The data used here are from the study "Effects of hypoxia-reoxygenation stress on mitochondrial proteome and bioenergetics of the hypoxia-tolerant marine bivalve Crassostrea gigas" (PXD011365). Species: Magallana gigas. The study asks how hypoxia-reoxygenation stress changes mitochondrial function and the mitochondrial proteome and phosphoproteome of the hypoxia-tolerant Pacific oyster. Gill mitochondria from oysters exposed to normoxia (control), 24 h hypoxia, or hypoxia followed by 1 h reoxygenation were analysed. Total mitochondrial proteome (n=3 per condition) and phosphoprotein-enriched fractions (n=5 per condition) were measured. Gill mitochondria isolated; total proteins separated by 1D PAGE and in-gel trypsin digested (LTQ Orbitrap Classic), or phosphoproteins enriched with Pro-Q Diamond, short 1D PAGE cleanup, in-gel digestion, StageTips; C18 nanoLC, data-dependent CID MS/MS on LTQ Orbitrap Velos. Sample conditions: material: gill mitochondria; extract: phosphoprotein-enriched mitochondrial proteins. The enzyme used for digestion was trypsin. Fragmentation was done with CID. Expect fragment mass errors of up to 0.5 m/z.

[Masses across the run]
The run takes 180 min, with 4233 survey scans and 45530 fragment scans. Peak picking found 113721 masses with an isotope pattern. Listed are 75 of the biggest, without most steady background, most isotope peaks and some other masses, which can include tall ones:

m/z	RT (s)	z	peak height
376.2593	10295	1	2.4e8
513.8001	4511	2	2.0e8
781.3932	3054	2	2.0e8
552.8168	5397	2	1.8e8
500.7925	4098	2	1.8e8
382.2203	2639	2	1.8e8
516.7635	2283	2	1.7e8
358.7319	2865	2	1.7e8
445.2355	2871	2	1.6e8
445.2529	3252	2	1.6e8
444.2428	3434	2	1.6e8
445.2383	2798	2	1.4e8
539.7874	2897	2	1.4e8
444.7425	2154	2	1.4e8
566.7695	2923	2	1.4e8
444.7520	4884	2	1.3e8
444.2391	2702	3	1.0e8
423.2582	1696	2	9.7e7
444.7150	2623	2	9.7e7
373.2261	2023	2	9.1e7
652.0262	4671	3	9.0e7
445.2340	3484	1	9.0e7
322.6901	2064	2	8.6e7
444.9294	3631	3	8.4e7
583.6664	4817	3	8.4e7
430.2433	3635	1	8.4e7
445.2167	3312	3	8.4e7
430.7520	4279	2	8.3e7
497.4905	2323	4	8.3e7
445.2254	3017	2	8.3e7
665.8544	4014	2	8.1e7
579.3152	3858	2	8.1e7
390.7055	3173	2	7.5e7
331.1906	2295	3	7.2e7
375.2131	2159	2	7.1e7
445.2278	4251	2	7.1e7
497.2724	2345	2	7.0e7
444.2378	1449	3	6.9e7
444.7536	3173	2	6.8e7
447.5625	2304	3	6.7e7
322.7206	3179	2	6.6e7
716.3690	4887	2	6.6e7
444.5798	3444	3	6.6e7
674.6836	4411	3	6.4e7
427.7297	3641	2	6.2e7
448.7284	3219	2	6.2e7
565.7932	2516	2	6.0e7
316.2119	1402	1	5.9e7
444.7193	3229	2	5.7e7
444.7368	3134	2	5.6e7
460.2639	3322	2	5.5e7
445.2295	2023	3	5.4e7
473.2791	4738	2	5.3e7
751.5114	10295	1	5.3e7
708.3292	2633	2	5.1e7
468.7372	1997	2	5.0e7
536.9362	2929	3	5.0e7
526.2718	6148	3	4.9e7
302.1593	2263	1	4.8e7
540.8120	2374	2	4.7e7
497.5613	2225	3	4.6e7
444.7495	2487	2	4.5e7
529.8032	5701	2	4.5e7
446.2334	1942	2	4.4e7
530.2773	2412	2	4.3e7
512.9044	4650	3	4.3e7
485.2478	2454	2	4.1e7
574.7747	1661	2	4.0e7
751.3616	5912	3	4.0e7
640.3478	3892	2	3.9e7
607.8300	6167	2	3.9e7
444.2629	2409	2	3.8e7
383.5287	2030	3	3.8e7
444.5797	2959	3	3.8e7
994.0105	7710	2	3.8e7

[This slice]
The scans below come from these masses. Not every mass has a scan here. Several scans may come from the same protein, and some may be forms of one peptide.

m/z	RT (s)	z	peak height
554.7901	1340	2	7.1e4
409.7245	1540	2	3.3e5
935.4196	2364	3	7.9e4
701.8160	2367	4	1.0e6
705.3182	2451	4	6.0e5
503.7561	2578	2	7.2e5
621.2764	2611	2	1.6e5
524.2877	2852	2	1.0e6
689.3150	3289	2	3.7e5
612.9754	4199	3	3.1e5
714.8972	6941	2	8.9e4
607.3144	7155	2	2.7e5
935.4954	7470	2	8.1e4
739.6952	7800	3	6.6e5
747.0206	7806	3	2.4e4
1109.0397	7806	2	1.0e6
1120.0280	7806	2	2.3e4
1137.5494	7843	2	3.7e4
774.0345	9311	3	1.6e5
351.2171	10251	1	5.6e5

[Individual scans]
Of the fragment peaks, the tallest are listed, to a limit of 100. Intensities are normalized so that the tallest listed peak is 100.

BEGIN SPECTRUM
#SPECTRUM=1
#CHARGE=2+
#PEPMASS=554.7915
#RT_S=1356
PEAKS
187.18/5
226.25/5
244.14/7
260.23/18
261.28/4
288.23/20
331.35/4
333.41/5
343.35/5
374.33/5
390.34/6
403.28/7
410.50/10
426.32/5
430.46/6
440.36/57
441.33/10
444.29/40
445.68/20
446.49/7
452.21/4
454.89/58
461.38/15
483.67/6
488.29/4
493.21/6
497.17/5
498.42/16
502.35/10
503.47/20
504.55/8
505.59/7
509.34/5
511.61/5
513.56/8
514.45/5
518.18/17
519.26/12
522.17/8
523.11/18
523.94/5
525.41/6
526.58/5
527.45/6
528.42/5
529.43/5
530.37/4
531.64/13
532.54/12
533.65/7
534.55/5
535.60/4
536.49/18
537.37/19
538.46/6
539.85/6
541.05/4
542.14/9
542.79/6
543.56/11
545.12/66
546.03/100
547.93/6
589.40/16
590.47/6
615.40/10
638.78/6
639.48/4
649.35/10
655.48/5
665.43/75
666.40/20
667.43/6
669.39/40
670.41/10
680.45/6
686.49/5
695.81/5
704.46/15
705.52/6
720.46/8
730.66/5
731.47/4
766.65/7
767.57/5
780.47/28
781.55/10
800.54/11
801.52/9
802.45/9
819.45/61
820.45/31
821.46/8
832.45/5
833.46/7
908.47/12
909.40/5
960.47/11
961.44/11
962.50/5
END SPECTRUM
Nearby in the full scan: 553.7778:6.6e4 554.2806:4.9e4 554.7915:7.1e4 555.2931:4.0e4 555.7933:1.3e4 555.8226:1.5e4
Call: LSQDPQPPAR
Assignment confidence: 0.99
Next best: none in contention
Peaks accounted for:
- 343.35: y3
- 440.36: y4
- 665.43: y6
- 780.47: y7
- 908.47: y8
- 454.89: y8^2+
- 498.42: y9^2+
- 444.29: b4
- 669.39: b6
- 426.32: b4-18
- 546.03: prec-18^2+
- 441.33: y4 iso1
- 666.40: y6 iso1
- 670.41: b6 iso1
- 781.55: y7 iso1
- 909.40: y8 iso1

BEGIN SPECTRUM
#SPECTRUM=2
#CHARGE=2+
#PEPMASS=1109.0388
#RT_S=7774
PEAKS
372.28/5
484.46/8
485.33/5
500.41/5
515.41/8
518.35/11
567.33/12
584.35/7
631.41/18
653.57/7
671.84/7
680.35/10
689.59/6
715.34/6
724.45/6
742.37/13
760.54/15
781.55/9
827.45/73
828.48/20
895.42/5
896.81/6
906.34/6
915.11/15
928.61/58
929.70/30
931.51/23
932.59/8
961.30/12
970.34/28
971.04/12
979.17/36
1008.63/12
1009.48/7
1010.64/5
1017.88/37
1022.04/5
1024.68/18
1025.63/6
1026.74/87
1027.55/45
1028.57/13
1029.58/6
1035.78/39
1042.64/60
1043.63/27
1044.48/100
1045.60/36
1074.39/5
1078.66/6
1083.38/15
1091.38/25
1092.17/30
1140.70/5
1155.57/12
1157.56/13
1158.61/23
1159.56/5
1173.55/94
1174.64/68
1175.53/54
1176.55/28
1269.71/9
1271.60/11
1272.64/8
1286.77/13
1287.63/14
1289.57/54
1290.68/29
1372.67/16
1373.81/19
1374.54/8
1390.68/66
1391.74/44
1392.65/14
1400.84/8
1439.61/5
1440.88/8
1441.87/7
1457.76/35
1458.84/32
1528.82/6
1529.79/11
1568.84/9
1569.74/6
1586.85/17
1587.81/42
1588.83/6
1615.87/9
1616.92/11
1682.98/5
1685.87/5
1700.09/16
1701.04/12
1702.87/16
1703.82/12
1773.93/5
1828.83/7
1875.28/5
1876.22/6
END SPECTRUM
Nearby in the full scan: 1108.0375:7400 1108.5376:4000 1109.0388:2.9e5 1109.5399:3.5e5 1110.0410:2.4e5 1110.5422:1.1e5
Call: ASPSTASSAGNIMNTPVLQELE
Assignment confidence: 0.99
Next best: none in contention
Peaks accounted for:
- 518.35: y4
- 631.41: y5
- 827.45: y7
- 928.61: y8
- 1042.64: y9
- 1173.55: y10
- 1286.77: y11
- 1400.84: y12
- 1457.76: y13
- 1528.82: y14
- 1615.87: y15
- 1702.87: y16
- 1773.93: y17
- 515.41: b6
- 760.54: b9
- 931.51: b11
- 1044.48: b12
- 1289.57: b14
- 1390.68: b15
- 1586.85: b17
- 372.28: y3-18
- 1155.57: y10-18
- 1269.71: y11-17
- 1685.87: y16-17
- 584.35: b7-18
- 742.37: b9-18
- 1157.56: b13-18
- 1271.60: b14-18
- 1372.67: b15-18
- 828.48: y7 iso1
- 929.70: y8 iso1
- 932.59: b11 iso1
- 1043.63: y9 iso1
- 1045.60: b12 iso1
- 1174.64: y10 iso1
- 1272.64: b14-18 iso1
- 1290.68: b14 iso1
- 1391.74: b15 iso1
- 1458.84: y13 iso1
- 1616.92: y15 iso1
- 1703.82: y16 iso1

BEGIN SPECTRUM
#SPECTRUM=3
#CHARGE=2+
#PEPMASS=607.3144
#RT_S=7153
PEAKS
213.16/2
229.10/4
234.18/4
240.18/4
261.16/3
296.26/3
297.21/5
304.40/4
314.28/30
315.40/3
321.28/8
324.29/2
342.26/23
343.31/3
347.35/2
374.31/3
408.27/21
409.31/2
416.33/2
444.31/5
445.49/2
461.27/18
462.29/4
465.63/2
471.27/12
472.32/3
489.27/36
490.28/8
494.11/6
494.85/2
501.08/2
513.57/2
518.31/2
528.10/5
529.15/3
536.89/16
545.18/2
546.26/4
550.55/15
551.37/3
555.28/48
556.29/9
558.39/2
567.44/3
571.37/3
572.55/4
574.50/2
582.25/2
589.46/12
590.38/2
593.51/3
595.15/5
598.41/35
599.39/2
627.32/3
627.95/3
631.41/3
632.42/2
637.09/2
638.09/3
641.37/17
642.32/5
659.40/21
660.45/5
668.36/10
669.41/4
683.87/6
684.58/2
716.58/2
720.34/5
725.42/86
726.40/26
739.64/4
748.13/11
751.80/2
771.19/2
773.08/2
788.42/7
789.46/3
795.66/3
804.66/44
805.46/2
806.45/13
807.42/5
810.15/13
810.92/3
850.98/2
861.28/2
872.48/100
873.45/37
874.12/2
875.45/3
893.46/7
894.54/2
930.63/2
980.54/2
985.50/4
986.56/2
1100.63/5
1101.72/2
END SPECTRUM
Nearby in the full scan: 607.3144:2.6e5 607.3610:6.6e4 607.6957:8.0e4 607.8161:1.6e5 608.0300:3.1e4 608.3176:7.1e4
Call: GGGGLFGIFSSSK
Assignment confidence: 0.99
Next best: none in contention
Peaks accounted for:
- 234.18: y2
- 321.28: y3
- 408.27: y4
- 555.28: y5
- 668.36: y6
- 725.42: y7
- 872.48: y8
- 985.50: y9
- 550.55: y11^2+
- 229.10: b4
- 342.26: b5
- 489.27: b6
- 546.26: b7
- 659.40: b8
- 806.45: b9
- 893.46: b10
- 980.54: b11
- 324.29: b5-18
- 471.27: b6-18
- 641.37: b8-18
- 788.42: b9-18
- 875.45: b10-18
- 314.28: a5
- 461.27: a6
- 518.31: a7
- 631.41: a8
- 598.41: prec-18^2+
- 409.31: y4 iso1
- 472.32: b6-18 iso1
- 490.28: b6 iso1
- 556.29: y5 iso1
- 642.32: b8-18 iso1
- 660.45: b8 iso1
- 669.41: y6 iso1
- 726.40: y7 iso1
- 789.46: b9-18 iso1
- 807.42: b9 iso1
- 873.45: y8 iso1
- 894.54: b10 iso1
- 986.56: y9 iso1

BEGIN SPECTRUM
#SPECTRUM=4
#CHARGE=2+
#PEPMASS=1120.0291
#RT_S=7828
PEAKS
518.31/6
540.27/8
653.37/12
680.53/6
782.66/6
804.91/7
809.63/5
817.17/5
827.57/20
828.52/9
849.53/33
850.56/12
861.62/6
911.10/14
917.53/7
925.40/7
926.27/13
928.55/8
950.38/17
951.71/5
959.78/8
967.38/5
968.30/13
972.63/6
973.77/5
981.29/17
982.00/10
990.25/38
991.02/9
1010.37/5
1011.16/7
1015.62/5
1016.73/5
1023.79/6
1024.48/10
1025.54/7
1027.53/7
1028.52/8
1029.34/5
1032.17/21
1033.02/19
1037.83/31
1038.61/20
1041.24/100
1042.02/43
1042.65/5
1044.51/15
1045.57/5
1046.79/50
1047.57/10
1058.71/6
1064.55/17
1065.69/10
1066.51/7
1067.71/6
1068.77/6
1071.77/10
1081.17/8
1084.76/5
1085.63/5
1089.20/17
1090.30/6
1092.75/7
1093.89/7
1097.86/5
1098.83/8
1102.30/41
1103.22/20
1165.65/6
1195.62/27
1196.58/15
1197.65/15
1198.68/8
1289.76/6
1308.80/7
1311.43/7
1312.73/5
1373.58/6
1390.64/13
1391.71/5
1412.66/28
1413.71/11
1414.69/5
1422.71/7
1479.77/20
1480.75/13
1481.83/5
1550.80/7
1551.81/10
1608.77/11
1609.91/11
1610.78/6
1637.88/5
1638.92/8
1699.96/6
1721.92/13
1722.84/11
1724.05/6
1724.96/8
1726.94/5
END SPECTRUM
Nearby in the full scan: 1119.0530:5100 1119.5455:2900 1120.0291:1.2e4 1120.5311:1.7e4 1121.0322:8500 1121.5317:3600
Compared with scan 2, this peptide measures about 21.98 Da heavier. The peaks in common include scan 2's b12 and b15. Moved by the same mass: scan 2's y4 to 540.27, y5 to 653.37, y7 to 849.53, y8 to 950.38, y9 to 1064.55.
Call: ASPSTASSAGNIMNTPVLQELE, carrying a sodium ion in place of a proton (+21.982 Da) at an undetermined site
Assignment confidence: 0.90
Next best: none in contention
Peaks accounted for:
- 540.27: y4
- 653.37: y5
- 849.53: y7
- 950.38: y8
- 1064.55: y9
- 1195.62: y10
- 1308.80: y11
- 1422.71: y12
- 1479.77: y13
- 1550.80: y14
- 1637.88: y15
- 1724.96: y16
- 1044.51: b12
- 1390.64: b15
- 1699.96: b18
- 1027.53: b12-17
- 1373.58: b15-17
- 850.56: y7 iso1
- 1045.57: b12 iso1
- 1065.69: y9 iso1
- 1196.58: y10 iso1
- 1391.71: b15 iso1
- 1480.75: y13 iso1

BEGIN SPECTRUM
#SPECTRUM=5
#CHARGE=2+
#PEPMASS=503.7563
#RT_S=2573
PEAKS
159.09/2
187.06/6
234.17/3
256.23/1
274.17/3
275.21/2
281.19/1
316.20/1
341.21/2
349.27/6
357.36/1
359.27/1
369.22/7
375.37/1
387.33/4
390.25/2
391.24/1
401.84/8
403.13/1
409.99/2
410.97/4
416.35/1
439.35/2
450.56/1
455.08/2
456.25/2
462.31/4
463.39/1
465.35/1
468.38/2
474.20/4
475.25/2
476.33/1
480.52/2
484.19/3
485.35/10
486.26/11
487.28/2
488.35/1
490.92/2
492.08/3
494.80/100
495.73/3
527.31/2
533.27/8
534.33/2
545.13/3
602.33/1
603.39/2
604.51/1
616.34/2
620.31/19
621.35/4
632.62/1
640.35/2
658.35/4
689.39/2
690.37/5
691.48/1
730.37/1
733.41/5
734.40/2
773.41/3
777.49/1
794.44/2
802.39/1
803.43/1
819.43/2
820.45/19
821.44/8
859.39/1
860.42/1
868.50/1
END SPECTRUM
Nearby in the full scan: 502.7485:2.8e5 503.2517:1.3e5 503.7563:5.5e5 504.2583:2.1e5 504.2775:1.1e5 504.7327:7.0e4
Call: GESLSALDSK
Assignment confidence: 0.99
Next best: none in contention
Peaks accounted for:
- 234.17: y2
- 349.27: y3
- 462.31: y4
- 533.27: y5
- 620.31: y6
- 733.41: y7
- 820.45: y8
- 410.97: y8^2+
- 187.06: b2
- 274.17: b3
- 387.33: b4
- 474.20: b5
- 545.13: b6
- 658.35: b7
- 773.41: b8
- 401.84: y8-18^2+
- 369.22: b4-18
- 456.25: b5-18
- 494.80: prec-18^2+
- 463.39: y4 iso1
- 475.25: b5 iso1
- 534.33: y5 iso1
- 621.35: y6 iso1
- 734.40: y7 iso1
- 821.44: y8 iso1

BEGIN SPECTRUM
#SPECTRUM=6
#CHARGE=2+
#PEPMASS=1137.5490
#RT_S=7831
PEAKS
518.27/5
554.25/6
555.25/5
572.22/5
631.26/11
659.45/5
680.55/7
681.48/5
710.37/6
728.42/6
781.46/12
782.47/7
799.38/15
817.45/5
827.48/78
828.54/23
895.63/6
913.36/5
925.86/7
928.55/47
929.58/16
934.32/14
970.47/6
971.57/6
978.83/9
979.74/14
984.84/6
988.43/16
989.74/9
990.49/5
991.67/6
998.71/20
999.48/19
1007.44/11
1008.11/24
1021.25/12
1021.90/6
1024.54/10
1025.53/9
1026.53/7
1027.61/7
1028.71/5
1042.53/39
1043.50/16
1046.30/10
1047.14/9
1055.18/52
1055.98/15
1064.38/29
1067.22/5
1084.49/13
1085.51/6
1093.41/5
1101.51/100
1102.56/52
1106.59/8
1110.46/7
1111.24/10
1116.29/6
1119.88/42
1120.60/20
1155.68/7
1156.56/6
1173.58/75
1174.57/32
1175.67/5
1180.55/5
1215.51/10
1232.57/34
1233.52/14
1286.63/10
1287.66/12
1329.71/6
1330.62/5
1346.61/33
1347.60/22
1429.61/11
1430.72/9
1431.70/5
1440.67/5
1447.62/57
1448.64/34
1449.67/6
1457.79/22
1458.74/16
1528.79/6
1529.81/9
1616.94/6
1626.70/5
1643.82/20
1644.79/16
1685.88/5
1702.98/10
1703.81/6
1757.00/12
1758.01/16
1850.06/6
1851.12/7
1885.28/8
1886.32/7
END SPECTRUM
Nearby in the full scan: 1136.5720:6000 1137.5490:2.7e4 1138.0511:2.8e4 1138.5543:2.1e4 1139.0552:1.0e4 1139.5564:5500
Call: unidentified

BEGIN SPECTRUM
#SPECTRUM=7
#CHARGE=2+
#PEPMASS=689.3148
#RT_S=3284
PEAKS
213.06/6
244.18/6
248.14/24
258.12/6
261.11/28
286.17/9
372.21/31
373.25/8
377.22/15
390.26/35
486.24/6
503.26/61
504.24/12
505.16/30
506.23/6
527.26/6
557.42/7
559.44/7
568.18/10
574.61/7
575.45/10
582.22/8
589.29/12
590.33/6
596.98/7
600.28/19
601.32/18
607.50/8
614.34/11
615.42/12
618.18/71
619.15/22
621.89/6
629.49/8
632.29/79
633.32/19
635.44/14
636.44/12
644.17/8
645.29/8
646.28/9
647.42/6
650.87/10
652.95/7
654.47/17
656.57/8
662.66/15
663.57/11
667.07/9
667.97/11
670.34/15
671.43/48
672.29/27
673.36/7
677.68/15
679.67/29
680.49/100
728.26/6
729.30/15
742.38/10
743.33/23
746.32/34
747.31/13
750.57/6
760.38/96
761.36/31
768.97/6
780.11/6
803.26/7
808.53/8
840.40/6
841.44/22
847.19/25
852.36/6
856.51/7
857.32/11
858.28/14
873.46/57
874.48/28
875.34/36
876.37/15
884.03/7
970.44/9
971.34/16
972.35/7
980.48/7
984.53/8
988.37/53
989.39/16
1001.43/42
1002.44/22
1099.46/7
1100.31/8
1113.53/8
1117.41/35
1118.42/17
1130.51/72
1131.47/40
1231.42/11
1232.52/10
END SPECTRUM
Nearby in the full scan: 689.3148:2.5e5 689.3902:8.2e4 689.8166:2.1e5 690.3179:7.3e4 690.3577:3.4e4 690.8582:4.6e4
Call: SC[Carbamidomethyl]EQLQELENK
Assignment confidence: 0.90
Next best: none in contention
Peaks accounted for:
- 261.11: y2
- 390.26: y3
- 503.26: y4
- 632.29: y5
- 760.38: y6
- 873.46: y7
- 1001.43: y8
- 1130.51: y9
- 248.14: b2
- 377.22: b3
- 505.16: b4
- 618.18: b5
- 746.32: b6
- 875.34: b7
- 988.37: b8
- 1117.41: b9
- 1231.42: b10
- 244.18: y2-17
- 486.24: y4-17
- 614.34: y5-18
- 742.38: y6-18
- 743.33: y6-17
- 856.51: y7-17
- 984.53: y8-17
- 1113.53: y9-17
- 600.28: b5-18
- 728.26: b6-18
- 729.30: b6-17
- 857.32: b7-18
- 858.28: b7-17
- 970.44: b8-18
- 971.34: b8-17
- 1099.46: b9-18
- 680.49: prec-18^2+
- 504.24: y4 iso1
- 506.23: b4 iso1
- 619.15: b5 iso1
- 633.32: y5 iso1
- 747.31: b6 iso1
- 761.36: y6 iso1
- 874.48: y7 iso1
- 876.37: b7 iso1
- 972.35: b8-17 iso1
- 989.39: b8 iso1
- 1002.44: y8 iso1
- 1118.42: b9 iso1
- 1131.47: y9 iso1
- 1232.52: b10 iso1

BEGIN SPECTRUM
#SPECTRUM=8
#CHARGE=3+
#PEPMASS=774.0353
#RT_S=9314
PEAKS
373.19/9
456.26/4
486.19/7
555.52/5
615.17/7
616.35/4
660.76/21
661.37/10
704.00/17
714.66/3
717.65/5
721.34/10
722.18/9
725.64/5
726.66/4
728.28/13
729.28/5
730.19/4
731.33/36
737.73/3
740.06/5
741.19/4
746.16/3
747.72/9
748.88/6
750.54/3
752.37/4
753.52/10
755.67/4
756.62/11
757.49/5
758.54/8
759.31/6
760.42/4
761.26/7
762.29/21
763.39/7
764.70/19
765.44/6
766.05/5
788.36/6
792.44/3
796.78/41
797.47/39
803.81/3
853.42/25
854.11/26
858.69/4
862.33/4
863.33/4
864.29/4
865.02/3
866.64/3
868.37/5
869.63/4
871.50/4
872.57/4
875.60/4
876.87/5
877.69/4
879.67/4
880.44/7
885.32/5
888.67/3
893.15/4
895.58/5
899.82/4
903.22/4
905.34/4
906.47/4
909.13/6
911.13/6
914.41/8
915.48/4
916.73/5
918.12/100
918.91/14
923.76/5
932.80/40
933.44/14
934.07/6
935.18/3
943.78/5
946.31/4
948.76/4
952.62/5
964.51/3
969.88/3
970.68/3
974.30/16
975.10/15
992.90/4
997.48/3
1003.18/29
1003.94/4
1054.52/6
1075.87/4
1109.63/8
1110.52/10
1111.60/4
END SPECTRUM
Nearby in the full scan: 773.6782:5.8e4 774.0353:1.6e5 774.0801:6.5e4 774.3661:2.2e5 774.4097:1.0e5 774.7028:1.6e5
Call: [Acetyl]-SWGIELWDQYDTIASHTQK
Assignment confidence: 0.90
Next best: none in contention
Peaks accounted for:
- 704.00: y12^2+
- 796.78: y13^2+
- 853.42: y14^2+
- 918.12: y15^2+
- 974.30: y16^2+
- 1003.18: y17^2+
- 731.33: y18^3+
- 373.19: b3
- 486.19: b4
- 728.28: b6
- 914.41: b7
- 660.76: b10^2+
- 729.28: b6 iso1
- 915.48: b7 iso1

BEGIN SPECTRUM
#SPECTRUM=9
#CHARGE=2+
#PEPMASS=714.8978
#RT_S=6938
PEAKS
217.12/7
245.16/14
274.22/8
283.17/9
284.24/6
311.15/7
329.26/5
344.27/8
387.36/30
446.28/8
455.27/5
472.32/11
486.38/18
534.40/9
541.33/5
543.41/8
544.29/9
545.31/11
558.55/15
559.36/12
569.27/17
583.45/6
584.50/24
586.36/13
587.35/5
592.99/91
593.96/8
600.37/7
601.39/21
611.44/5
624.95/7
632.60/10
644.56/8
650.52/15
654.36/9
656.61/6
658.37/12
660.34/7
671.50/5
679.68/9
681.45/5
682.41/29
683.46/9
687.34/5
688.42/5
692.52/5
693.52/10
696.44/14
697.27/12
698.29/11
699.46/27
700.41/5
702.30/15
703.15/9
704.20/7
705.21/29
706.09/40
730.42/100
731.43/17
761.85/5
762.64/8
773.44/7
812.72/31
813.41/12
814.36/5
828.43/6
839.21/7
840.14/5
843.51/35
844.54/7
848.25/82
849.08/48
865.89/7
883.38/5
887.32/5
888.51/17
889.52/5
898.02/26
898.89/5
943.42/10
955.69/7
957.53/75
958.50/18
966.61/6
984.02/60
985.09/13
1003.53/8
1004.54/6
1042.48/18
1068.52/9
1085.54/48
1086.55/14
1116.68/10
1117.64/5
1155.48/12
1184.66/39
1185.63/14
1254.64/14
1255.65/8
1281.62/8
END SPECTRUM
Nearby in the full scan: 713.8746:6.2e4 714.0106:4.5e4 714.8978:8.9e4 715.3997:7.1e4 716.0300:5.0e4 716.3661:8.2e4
Call: IMVQNIEDVLVR
Assignment confidence: 0.99
Next best: none in contention
Peaks accounted for:
- 274.22: y2
- 387.36: y3
- 486.38: y4
- 601.39: y5
- 730.42: y6
- 843.51: y7
- 957.53: y8
- 1085.54: y9
- 543.41: y9^2+
- 1184.66: y10
- 592.99: y10^2+
- 658.37: y11^2+
- 245.16: b2
- 344.27: b3
- 472.32: b4
- 586.36: b5
- 699.46: b6
- 828.43: b7
- 943.42: b8
- 1042.48: b9
- 1155.48: b10
- 1254.64: b11
- 583.45: y5-18
- 455.27: b4-17
- 569.27: b5-17
- 681.45: b6-18
- 682.41: b6-17
- 217.12: a2
- 671.50: a6
- 706.09: prec-18^2+
- 587.35: b5 iso1
- 683.46: b6-17 iso1
- 700.41: b6 iso1
- 731.43: y6 iso1
- 844.54: y7 iso1
- 958.50: y8 iso1
- 1086.55: y9 iso1
- 1185.63: y10 iso1
- 1255.65: b11 iso1

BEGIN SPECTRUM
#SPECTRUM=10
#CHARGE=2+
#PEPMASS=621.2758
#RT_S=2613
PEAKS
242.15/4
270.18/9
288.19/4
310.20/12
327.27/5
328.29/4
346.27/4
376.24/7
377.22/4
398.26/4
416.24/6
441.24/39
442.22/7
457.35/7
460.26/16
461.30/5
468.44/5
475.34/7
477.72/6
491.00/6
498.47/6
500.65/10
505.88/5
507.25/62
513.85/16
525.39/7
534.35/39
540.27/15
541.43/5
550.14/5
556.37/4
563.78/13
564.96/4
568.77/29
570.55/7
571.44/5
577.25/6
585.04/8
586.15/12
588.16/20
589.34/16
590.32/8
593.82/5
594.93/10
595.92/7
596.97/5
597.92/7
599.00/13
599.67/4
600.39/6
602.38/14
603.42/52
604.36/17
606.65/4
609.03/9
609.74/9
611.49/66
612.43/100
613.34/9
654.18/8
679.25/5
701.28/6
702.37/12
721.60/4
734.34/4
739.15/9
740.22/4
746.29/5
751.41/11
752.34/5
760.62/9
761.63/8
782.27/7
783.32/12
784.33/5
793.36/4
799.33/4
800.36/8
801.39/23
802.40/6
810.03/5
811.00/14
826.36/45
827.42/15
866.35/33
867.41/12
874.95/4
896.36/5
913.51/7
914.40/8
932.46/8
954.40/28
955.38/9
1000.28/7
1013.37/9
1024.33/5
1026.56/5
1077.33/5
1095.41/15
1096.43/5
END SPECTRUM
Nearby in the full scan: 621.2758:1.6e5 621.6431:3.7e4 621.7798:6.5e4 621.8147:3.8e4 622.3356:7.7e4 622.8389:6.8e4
Call: DLM[Oxidation]DYQNQAK
Assignment confidence: 0.99
Next best: none in contention
Peaks accounted for:
- 346.27: y3
- 460.26: y4
- 588.16: y5
- 751.41: y6
- 866.35: y7
- 1013.37: y8
- 507.25: y8^2+
- 563.78: y9^2+
- 654.18: b5
- 782.27: b6
- 896.36: b7
- 1024.33: b8
- 1095.41: b9
- 734.34: y6-17
- 1077.33: b9-18
- 612.43: prec-18^2+
- 461.30: y4 iso1
- 752.34: y6 iso1
- 867.41: y7 iso1
- 1096.43: b9 iso1

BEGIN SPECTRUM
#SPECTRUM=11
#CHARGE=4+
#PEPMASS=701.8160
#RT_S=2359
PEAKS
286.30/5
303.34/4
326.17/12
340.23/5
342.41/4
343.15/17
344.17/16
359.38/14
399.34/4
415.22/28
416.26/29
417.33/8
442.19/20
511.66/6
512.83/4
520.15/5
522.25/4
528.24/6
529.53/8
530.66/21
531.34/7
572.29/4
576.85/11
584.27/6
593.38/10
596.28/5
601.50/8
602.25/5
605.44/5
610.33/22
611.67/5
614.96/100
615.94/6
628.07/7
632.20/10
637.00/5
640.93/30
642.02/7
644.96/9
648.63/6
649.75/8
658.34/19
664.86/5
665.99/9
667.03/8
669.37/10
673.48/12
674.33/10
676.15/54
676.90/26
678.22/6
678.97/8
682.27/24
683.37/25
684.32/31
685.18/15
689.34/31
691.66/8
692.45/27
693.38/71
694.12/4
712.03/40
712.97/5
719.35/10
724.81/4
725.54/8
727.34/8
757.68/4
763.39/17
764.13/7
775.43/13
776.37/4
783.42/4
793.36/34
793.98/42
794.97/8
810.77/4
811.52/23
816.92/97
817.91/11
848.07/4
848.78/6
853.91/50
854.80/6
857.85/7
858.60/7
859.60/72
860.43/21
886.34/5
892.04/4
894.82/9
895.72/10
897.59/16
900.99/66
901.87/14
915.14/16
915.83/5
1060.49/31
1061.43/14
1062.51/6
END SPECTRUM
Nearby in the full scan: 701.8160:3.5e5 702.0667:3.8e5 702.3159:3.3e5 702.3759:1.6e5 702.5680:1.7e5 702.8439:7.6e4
Call: NNQC[Carbamidomethyl]DESKNEYAAQLQQTNQHQR
Assignment confidence: 0.99
Next best: none in contention
Peaks accounted for:
- 682.27: y5
- 783.42: y6
- 576.85: y9^2+
- 640.93: y10^2+
- 676.15: y11^2+
- 712.03: y12^2+
- 793.36: y13^2+
- 529.53: y13^3+
- 915.14: y15^2+
- 816.92: y20^3+
- 859.60: y21^3+
- 897.59: y22^3+
- 632.20: b5
- 727.34: b12^2+
- 610.33: b10^2+ or y15^3+

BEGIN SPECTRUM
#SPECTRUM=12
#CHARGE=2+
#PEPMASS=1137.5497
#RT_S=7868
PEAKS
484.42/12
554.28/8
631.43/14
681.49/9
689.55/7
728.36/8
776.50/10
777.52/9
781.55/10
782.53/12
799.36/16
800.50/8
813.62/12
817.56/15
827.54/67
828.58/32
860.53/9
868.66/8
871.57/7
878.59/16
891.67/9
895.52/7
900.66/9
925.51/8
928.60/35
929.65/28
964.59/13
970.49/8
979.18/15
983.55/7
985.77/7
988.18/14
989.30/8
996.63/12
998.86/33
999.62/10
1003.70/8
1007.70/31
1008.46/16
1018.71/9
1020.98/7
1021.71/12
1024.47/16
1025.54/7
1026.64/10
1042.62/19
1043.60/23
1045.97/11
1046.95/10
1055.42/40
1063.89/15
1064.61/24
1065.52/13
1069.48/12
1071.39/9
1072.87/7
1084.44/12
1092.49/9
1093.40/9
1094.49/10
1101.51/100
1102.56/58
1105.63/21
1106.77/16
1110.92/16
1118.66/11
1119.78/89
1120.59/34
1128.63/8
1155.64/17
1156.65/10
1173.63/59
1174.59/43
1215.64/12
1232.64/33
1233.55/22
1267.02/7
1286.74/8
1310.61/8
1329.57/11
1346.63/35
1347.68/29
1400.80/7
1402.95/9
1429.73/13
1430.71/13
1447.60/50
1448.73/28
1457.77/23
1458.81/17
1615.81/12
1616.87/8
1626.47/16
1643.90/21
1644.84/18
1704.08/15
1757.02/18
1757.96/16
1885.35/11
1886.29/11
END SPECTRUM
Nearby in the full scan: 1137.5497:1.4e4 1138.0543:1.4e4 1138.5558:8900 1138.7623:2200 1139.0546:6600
Call: [Carbamidomethyl]-ASPSTASSAGNIMNTPVLQELE
Assignment confidence: 0.25
Next best: none in contention
Peaks accounted for:
- 631.43: y5
- 827.54: y7
- 928.60: y8
- 1042.62: y9
- 1173.63: y10
- 1286.74: y11
- 1400.80: y12
- 1457.77: y13
- 1615.81: y15
- 817.56: b9
- 1101.51: b12
- 1232.64: b13
- 1346.63: b14
- 1447.60: b15
- 1643.90: b17
- 1155.64: y10-18
- 554.28: b6-18
- 728.36: b8-18
- 799.36: b9-18
- 970.49: b11-18
- 1215.64: b13-17
- 1329.57: b14-17
- 1429.73: b15-18
- 1430.71: b15-17
- 1128.63: prec-18^2+
- 800.50: b9-18 iso1
- 828.58: y7 iso1
- 1102.56: b12 iso1
- 1174.59: y10 iso1
- 1233.55: b13 iso1
- 1347.68: b14 iso1
- 1448.73: b15 iso1
- 1458.81: y13 iso1
- 1616.87: y15 iso1
- 1644.84: b17 iso1

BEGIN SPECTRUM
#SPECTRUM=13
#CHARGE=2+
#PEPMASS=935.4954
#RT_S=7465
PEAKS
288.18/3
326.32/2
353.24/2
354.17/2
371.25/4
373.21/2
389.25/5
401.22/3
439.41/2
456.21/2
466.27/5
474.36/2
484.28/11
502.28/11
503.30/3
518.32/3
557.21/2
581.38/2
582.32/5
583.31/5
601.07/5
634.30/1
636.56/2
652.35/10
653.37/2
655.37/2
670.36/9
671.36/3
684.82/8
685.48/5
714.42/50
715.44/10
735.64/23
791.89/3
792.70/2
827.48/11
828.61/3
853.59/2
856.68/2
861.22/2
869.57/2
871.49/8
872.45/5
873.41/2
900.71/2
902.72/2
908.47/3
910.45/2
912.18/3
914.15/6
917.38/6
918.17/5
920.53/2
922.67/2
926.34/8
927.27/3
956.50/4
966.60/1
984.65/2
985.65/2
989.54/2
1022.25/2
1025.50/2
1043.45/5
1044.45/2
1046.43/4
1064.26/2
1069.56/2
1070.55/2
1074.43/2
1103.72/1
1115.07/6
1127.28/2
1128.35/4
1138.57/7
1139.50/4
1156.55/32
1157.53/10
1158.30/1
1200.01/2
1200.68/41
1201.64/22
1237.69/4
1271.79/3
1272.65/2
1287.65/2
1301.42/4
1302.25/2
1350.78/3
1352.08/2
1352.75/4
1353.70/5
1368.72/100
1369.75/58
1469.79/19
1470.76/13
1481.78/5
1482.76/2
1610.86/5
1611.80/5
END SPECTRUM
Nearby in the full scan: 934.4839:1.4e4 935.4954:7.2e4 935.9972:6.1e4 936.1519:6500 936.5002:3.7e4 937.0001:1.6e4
Call: TGEITPAPFELPVEEKI
Assignment confidence: 0.99
Next best: none in contention
Peaks accounted for:
- 389.25: y3
- 518.32: y4
- 714.42: y6
- 827.48: y7
- 956.50: y8
- 1200.68: y10
- 1271.79: y11
- 1368.72: y12
- 684.82: y12^2+
- 1469.79: y13
- 735.64: y13^2+
- 791.89: y14^2+
- 288.18: b3
- 401.22: b4
- 502.28: b5
- 670.36: b7
- 1043.45: b10
- 1156.55: b11
- 1352.75: b13
- 1481.78: b14
- 1610.86: b15
- 371.25: y3-18
- 1350.78: y12-18
- 484.28: b5-18
- 652.35: b7-18
- 1025.50: b10-18
- 1138.57: b11-18
- 926.34: prec-18^2+
- 503.30: b5 iso1
- 653.37: b7-18 iso1
- 671.36: b7 iso1
- 715.44: y6 iso1
- 828.61: y7 iso1
- 1044.45: b10 iso1
- 1139.50: b11-18 iso1
- 1157.53: b11 iso1
- 1201.64: y10 iso1
- 1272.65: y11 iso1
- 1369.75: y12 iso1
- 1470.76: y13 iso1
- 1482.76: b14 iso1
- 1611.80: b15 iso1

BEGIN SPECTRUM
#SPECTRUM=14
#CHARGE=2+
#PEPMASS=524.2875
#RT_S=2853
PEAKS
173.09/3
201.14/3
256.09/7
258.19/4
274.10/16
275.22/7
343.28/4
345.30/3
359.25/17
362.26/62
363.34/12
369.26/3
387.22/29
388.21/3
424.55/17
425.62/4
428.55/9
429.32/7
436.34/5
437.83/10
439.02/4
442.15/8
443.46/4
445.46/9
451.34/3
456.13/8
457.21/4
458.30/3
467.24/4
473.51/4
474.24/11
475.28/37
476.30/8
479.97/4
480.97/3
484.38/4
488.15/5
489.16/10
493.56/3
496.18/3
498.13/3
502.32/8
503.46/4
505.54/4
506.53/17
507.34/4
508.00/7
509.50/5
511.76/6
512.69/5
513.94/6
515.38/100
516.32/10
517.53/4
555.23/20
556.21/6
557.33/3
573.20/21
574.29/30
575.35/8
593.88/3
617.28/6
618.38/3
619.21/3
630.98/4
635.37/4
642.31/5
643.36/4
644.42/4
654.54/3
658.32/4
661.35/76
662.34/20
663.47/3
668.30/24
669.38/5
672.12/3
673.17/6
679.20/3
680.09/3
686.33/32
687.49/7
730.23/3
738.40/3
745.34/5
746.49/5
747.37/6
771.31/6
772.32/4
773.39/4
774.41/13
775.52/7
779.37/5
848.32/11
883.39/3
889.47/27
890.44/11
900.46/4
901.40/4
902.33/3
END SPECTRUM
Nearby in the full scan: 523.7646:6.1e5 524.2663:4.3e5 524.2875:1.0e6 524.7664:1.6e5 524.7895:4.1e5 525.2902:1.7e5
Call: ASN[Deamidated]LSVISQK
Assignment confidence: 0.99
Next best: none in contention
Peaks accounted for:
- 362.26: y3
- 475.28: y4
- 574.29: y5
- 661.35: y6
- 774.41: y7
- 889.47: y8
- 445.46: y8^2+
- 274.10: b3
- 387.22: b4
- 474.24: b5
- 573.20: b6
- 686.33: b7
- 773.39: b8
- 256.09: b3-18
- 456.13: b5-18
- 555.23: b6-18
- 668.30: b7-18
- 883.39: b9-18
- 359.25: a4
- 515.38: prec-18^2+
- 363.34: y3 iso1
- 388.21: b4 iso1
- 476.30: y4 iso1
- 575.35: y5 iso1
- 662.34: y6 iso1
- 687.49: b7 iso1
- 775.52: y7 iso1
- 890.44: y8 iso1

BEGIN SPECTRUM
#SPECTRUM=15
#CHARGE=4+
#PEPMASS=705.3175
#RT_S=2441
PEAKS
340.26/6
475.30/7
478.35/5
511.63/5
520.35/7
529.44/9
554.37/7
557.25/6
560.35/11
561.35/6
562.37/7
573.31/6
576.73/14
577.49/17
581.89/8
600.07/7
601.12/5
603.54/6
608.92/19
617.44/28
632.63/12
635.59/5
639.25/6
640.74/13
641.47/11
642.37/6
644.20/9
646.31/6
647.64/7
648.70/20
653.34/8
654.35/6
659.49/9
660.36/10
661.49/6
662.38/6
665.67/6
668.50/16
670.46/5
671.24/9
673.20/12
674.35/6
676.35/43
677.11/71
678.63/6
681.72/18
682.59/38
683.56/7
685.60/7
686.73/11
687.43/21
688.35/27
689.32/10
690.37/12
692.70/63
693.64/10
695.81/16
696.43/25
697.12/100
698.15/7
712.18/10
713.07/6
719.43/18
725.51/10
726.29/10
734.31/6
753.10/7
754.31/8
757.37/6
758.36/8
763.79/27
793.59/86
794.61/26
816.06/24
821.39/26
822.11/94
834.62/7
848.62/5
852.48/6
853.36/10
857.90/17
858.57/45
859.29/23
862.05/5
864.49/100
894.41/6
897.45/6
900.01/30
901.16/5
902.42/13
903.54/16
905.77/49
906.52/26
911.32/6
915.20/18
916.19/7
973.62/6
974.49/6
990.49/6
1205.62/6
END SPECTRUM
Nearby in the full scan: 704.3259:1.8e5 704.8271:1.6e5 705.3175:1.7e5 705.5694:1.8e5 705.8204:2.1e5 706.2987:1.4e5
Call: none found

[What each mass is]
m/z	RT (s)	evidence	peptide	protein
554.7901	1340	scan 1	LSQDPQPPAR	Vesicle-trafficking protein SEC22b (A0A8W8L871)
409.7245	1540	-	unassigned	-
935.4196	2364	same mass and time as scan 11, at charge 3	NNQC[Carbamidomethyl]DESKNEYAAQLQQTNQHQR	Formin-binding protein 1-like protein (A0A8W8KZG0)
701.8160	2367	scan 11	NNQC[Carbamidomethyl]DESKNEYAAQLQQTNQHQR	Formin-binding protein 1-like protein (A0A8W8KZG0)
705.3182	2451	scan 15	unassigned	-
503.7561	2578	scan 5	GESLSALDSK	Vesicle-trafficking protein SEC22b (A0A8W8L871)
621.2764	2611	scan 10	DLM[Oxidation]DYQNQAK	Vesicle-trafficking protein SEC22b (A0A8W8L871)
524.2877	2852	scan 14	ASN[Deamidated]LSVISQK	Vesicle-trafficking protein SEC22b (A0A8W8L871)
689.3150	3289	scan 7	SC[Carbamidomethyl]EQLQELENK	Mitochondria-eating protein C-terminal domain-containing protein (A0A8W8KMA0)
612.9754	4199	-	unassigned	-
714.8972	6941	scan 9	IMVQNIEDVLVR	Vesicle-trafficking protein SEC22b (A0A8W8L871)
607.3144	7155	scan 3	GGGGLFGIFSSSK	Formin-binding protein 1-like protein (A0A8W8KZG0)
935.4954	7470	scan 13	TGEITPAPFELPVEEKI	Heat shock 70 kDa protein 12A (A0A8W8NDG7)
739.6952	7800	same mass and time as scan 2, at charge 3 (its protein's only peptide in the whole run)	ASPSTASSAGNIMNTPVLQELE	Cytochrome b-c1 complex subunit 2, mitochondrial (K1QLS3) (rests on one peptide)
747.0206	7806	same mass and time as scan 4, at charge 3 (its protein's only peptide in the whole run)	ASPSTASSAGNIMNTPVLQELE and a sodium ion in place of a proton (+21.982 Da), position not fixed by the fragments	Cytochrome b-c1 complex subunit 2, mitochondrial (K1QLS3) (rests on one peptide)
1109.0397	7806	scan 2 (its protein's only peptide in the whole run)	ASPSTASSAGNIMNTPVLQELE	Cytochrome b-c1 complex subunit 2, mitochondrial (K1QLS3) (rests on one peptide)
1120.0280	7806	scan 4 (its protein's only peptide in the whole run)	ASPSTASSAGNIMNTPVLQELE, carrying a sodium ion in place of a proton (+21.982 Da) at an undetermined site	Cytochrome b-c1 complex subunit 2, mitochondrial (K1QLS3) (rests on one peptide)
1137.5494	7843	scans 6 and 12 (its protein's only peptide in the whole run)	[Carbamidomethyl]-ASPSTASSAGNIMNTPVLQELE (only a guess)	Cytochrome b-c1 complex subunit 2, mitochondrial (K1QLS3), if the peptide is right (rests on one peptide)
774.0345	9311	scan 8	[Acetyl]-SWGIELWDQYDTIASHTQK	Formin-binding protein 1-like protein (A0A8W8KZG0)
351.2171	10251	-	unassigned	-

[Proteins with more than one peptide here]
- Scans 1, 5, 9, 10 and 14: 5 peptides of Vesicle-trafficking protein SEC22b (A0A8W8L871, Magallana gigas). These scans cover residues 29-38, 44-53 and 150-181 of its 454 residues.
- Scans 3, 8 and 11: 3 peptides of Formin-binding protein 1-like protein (A0A8W8KZG0, Magallana gigas). These scans cover residues 2-20, 179-201 and 324-336 of its 596 residues.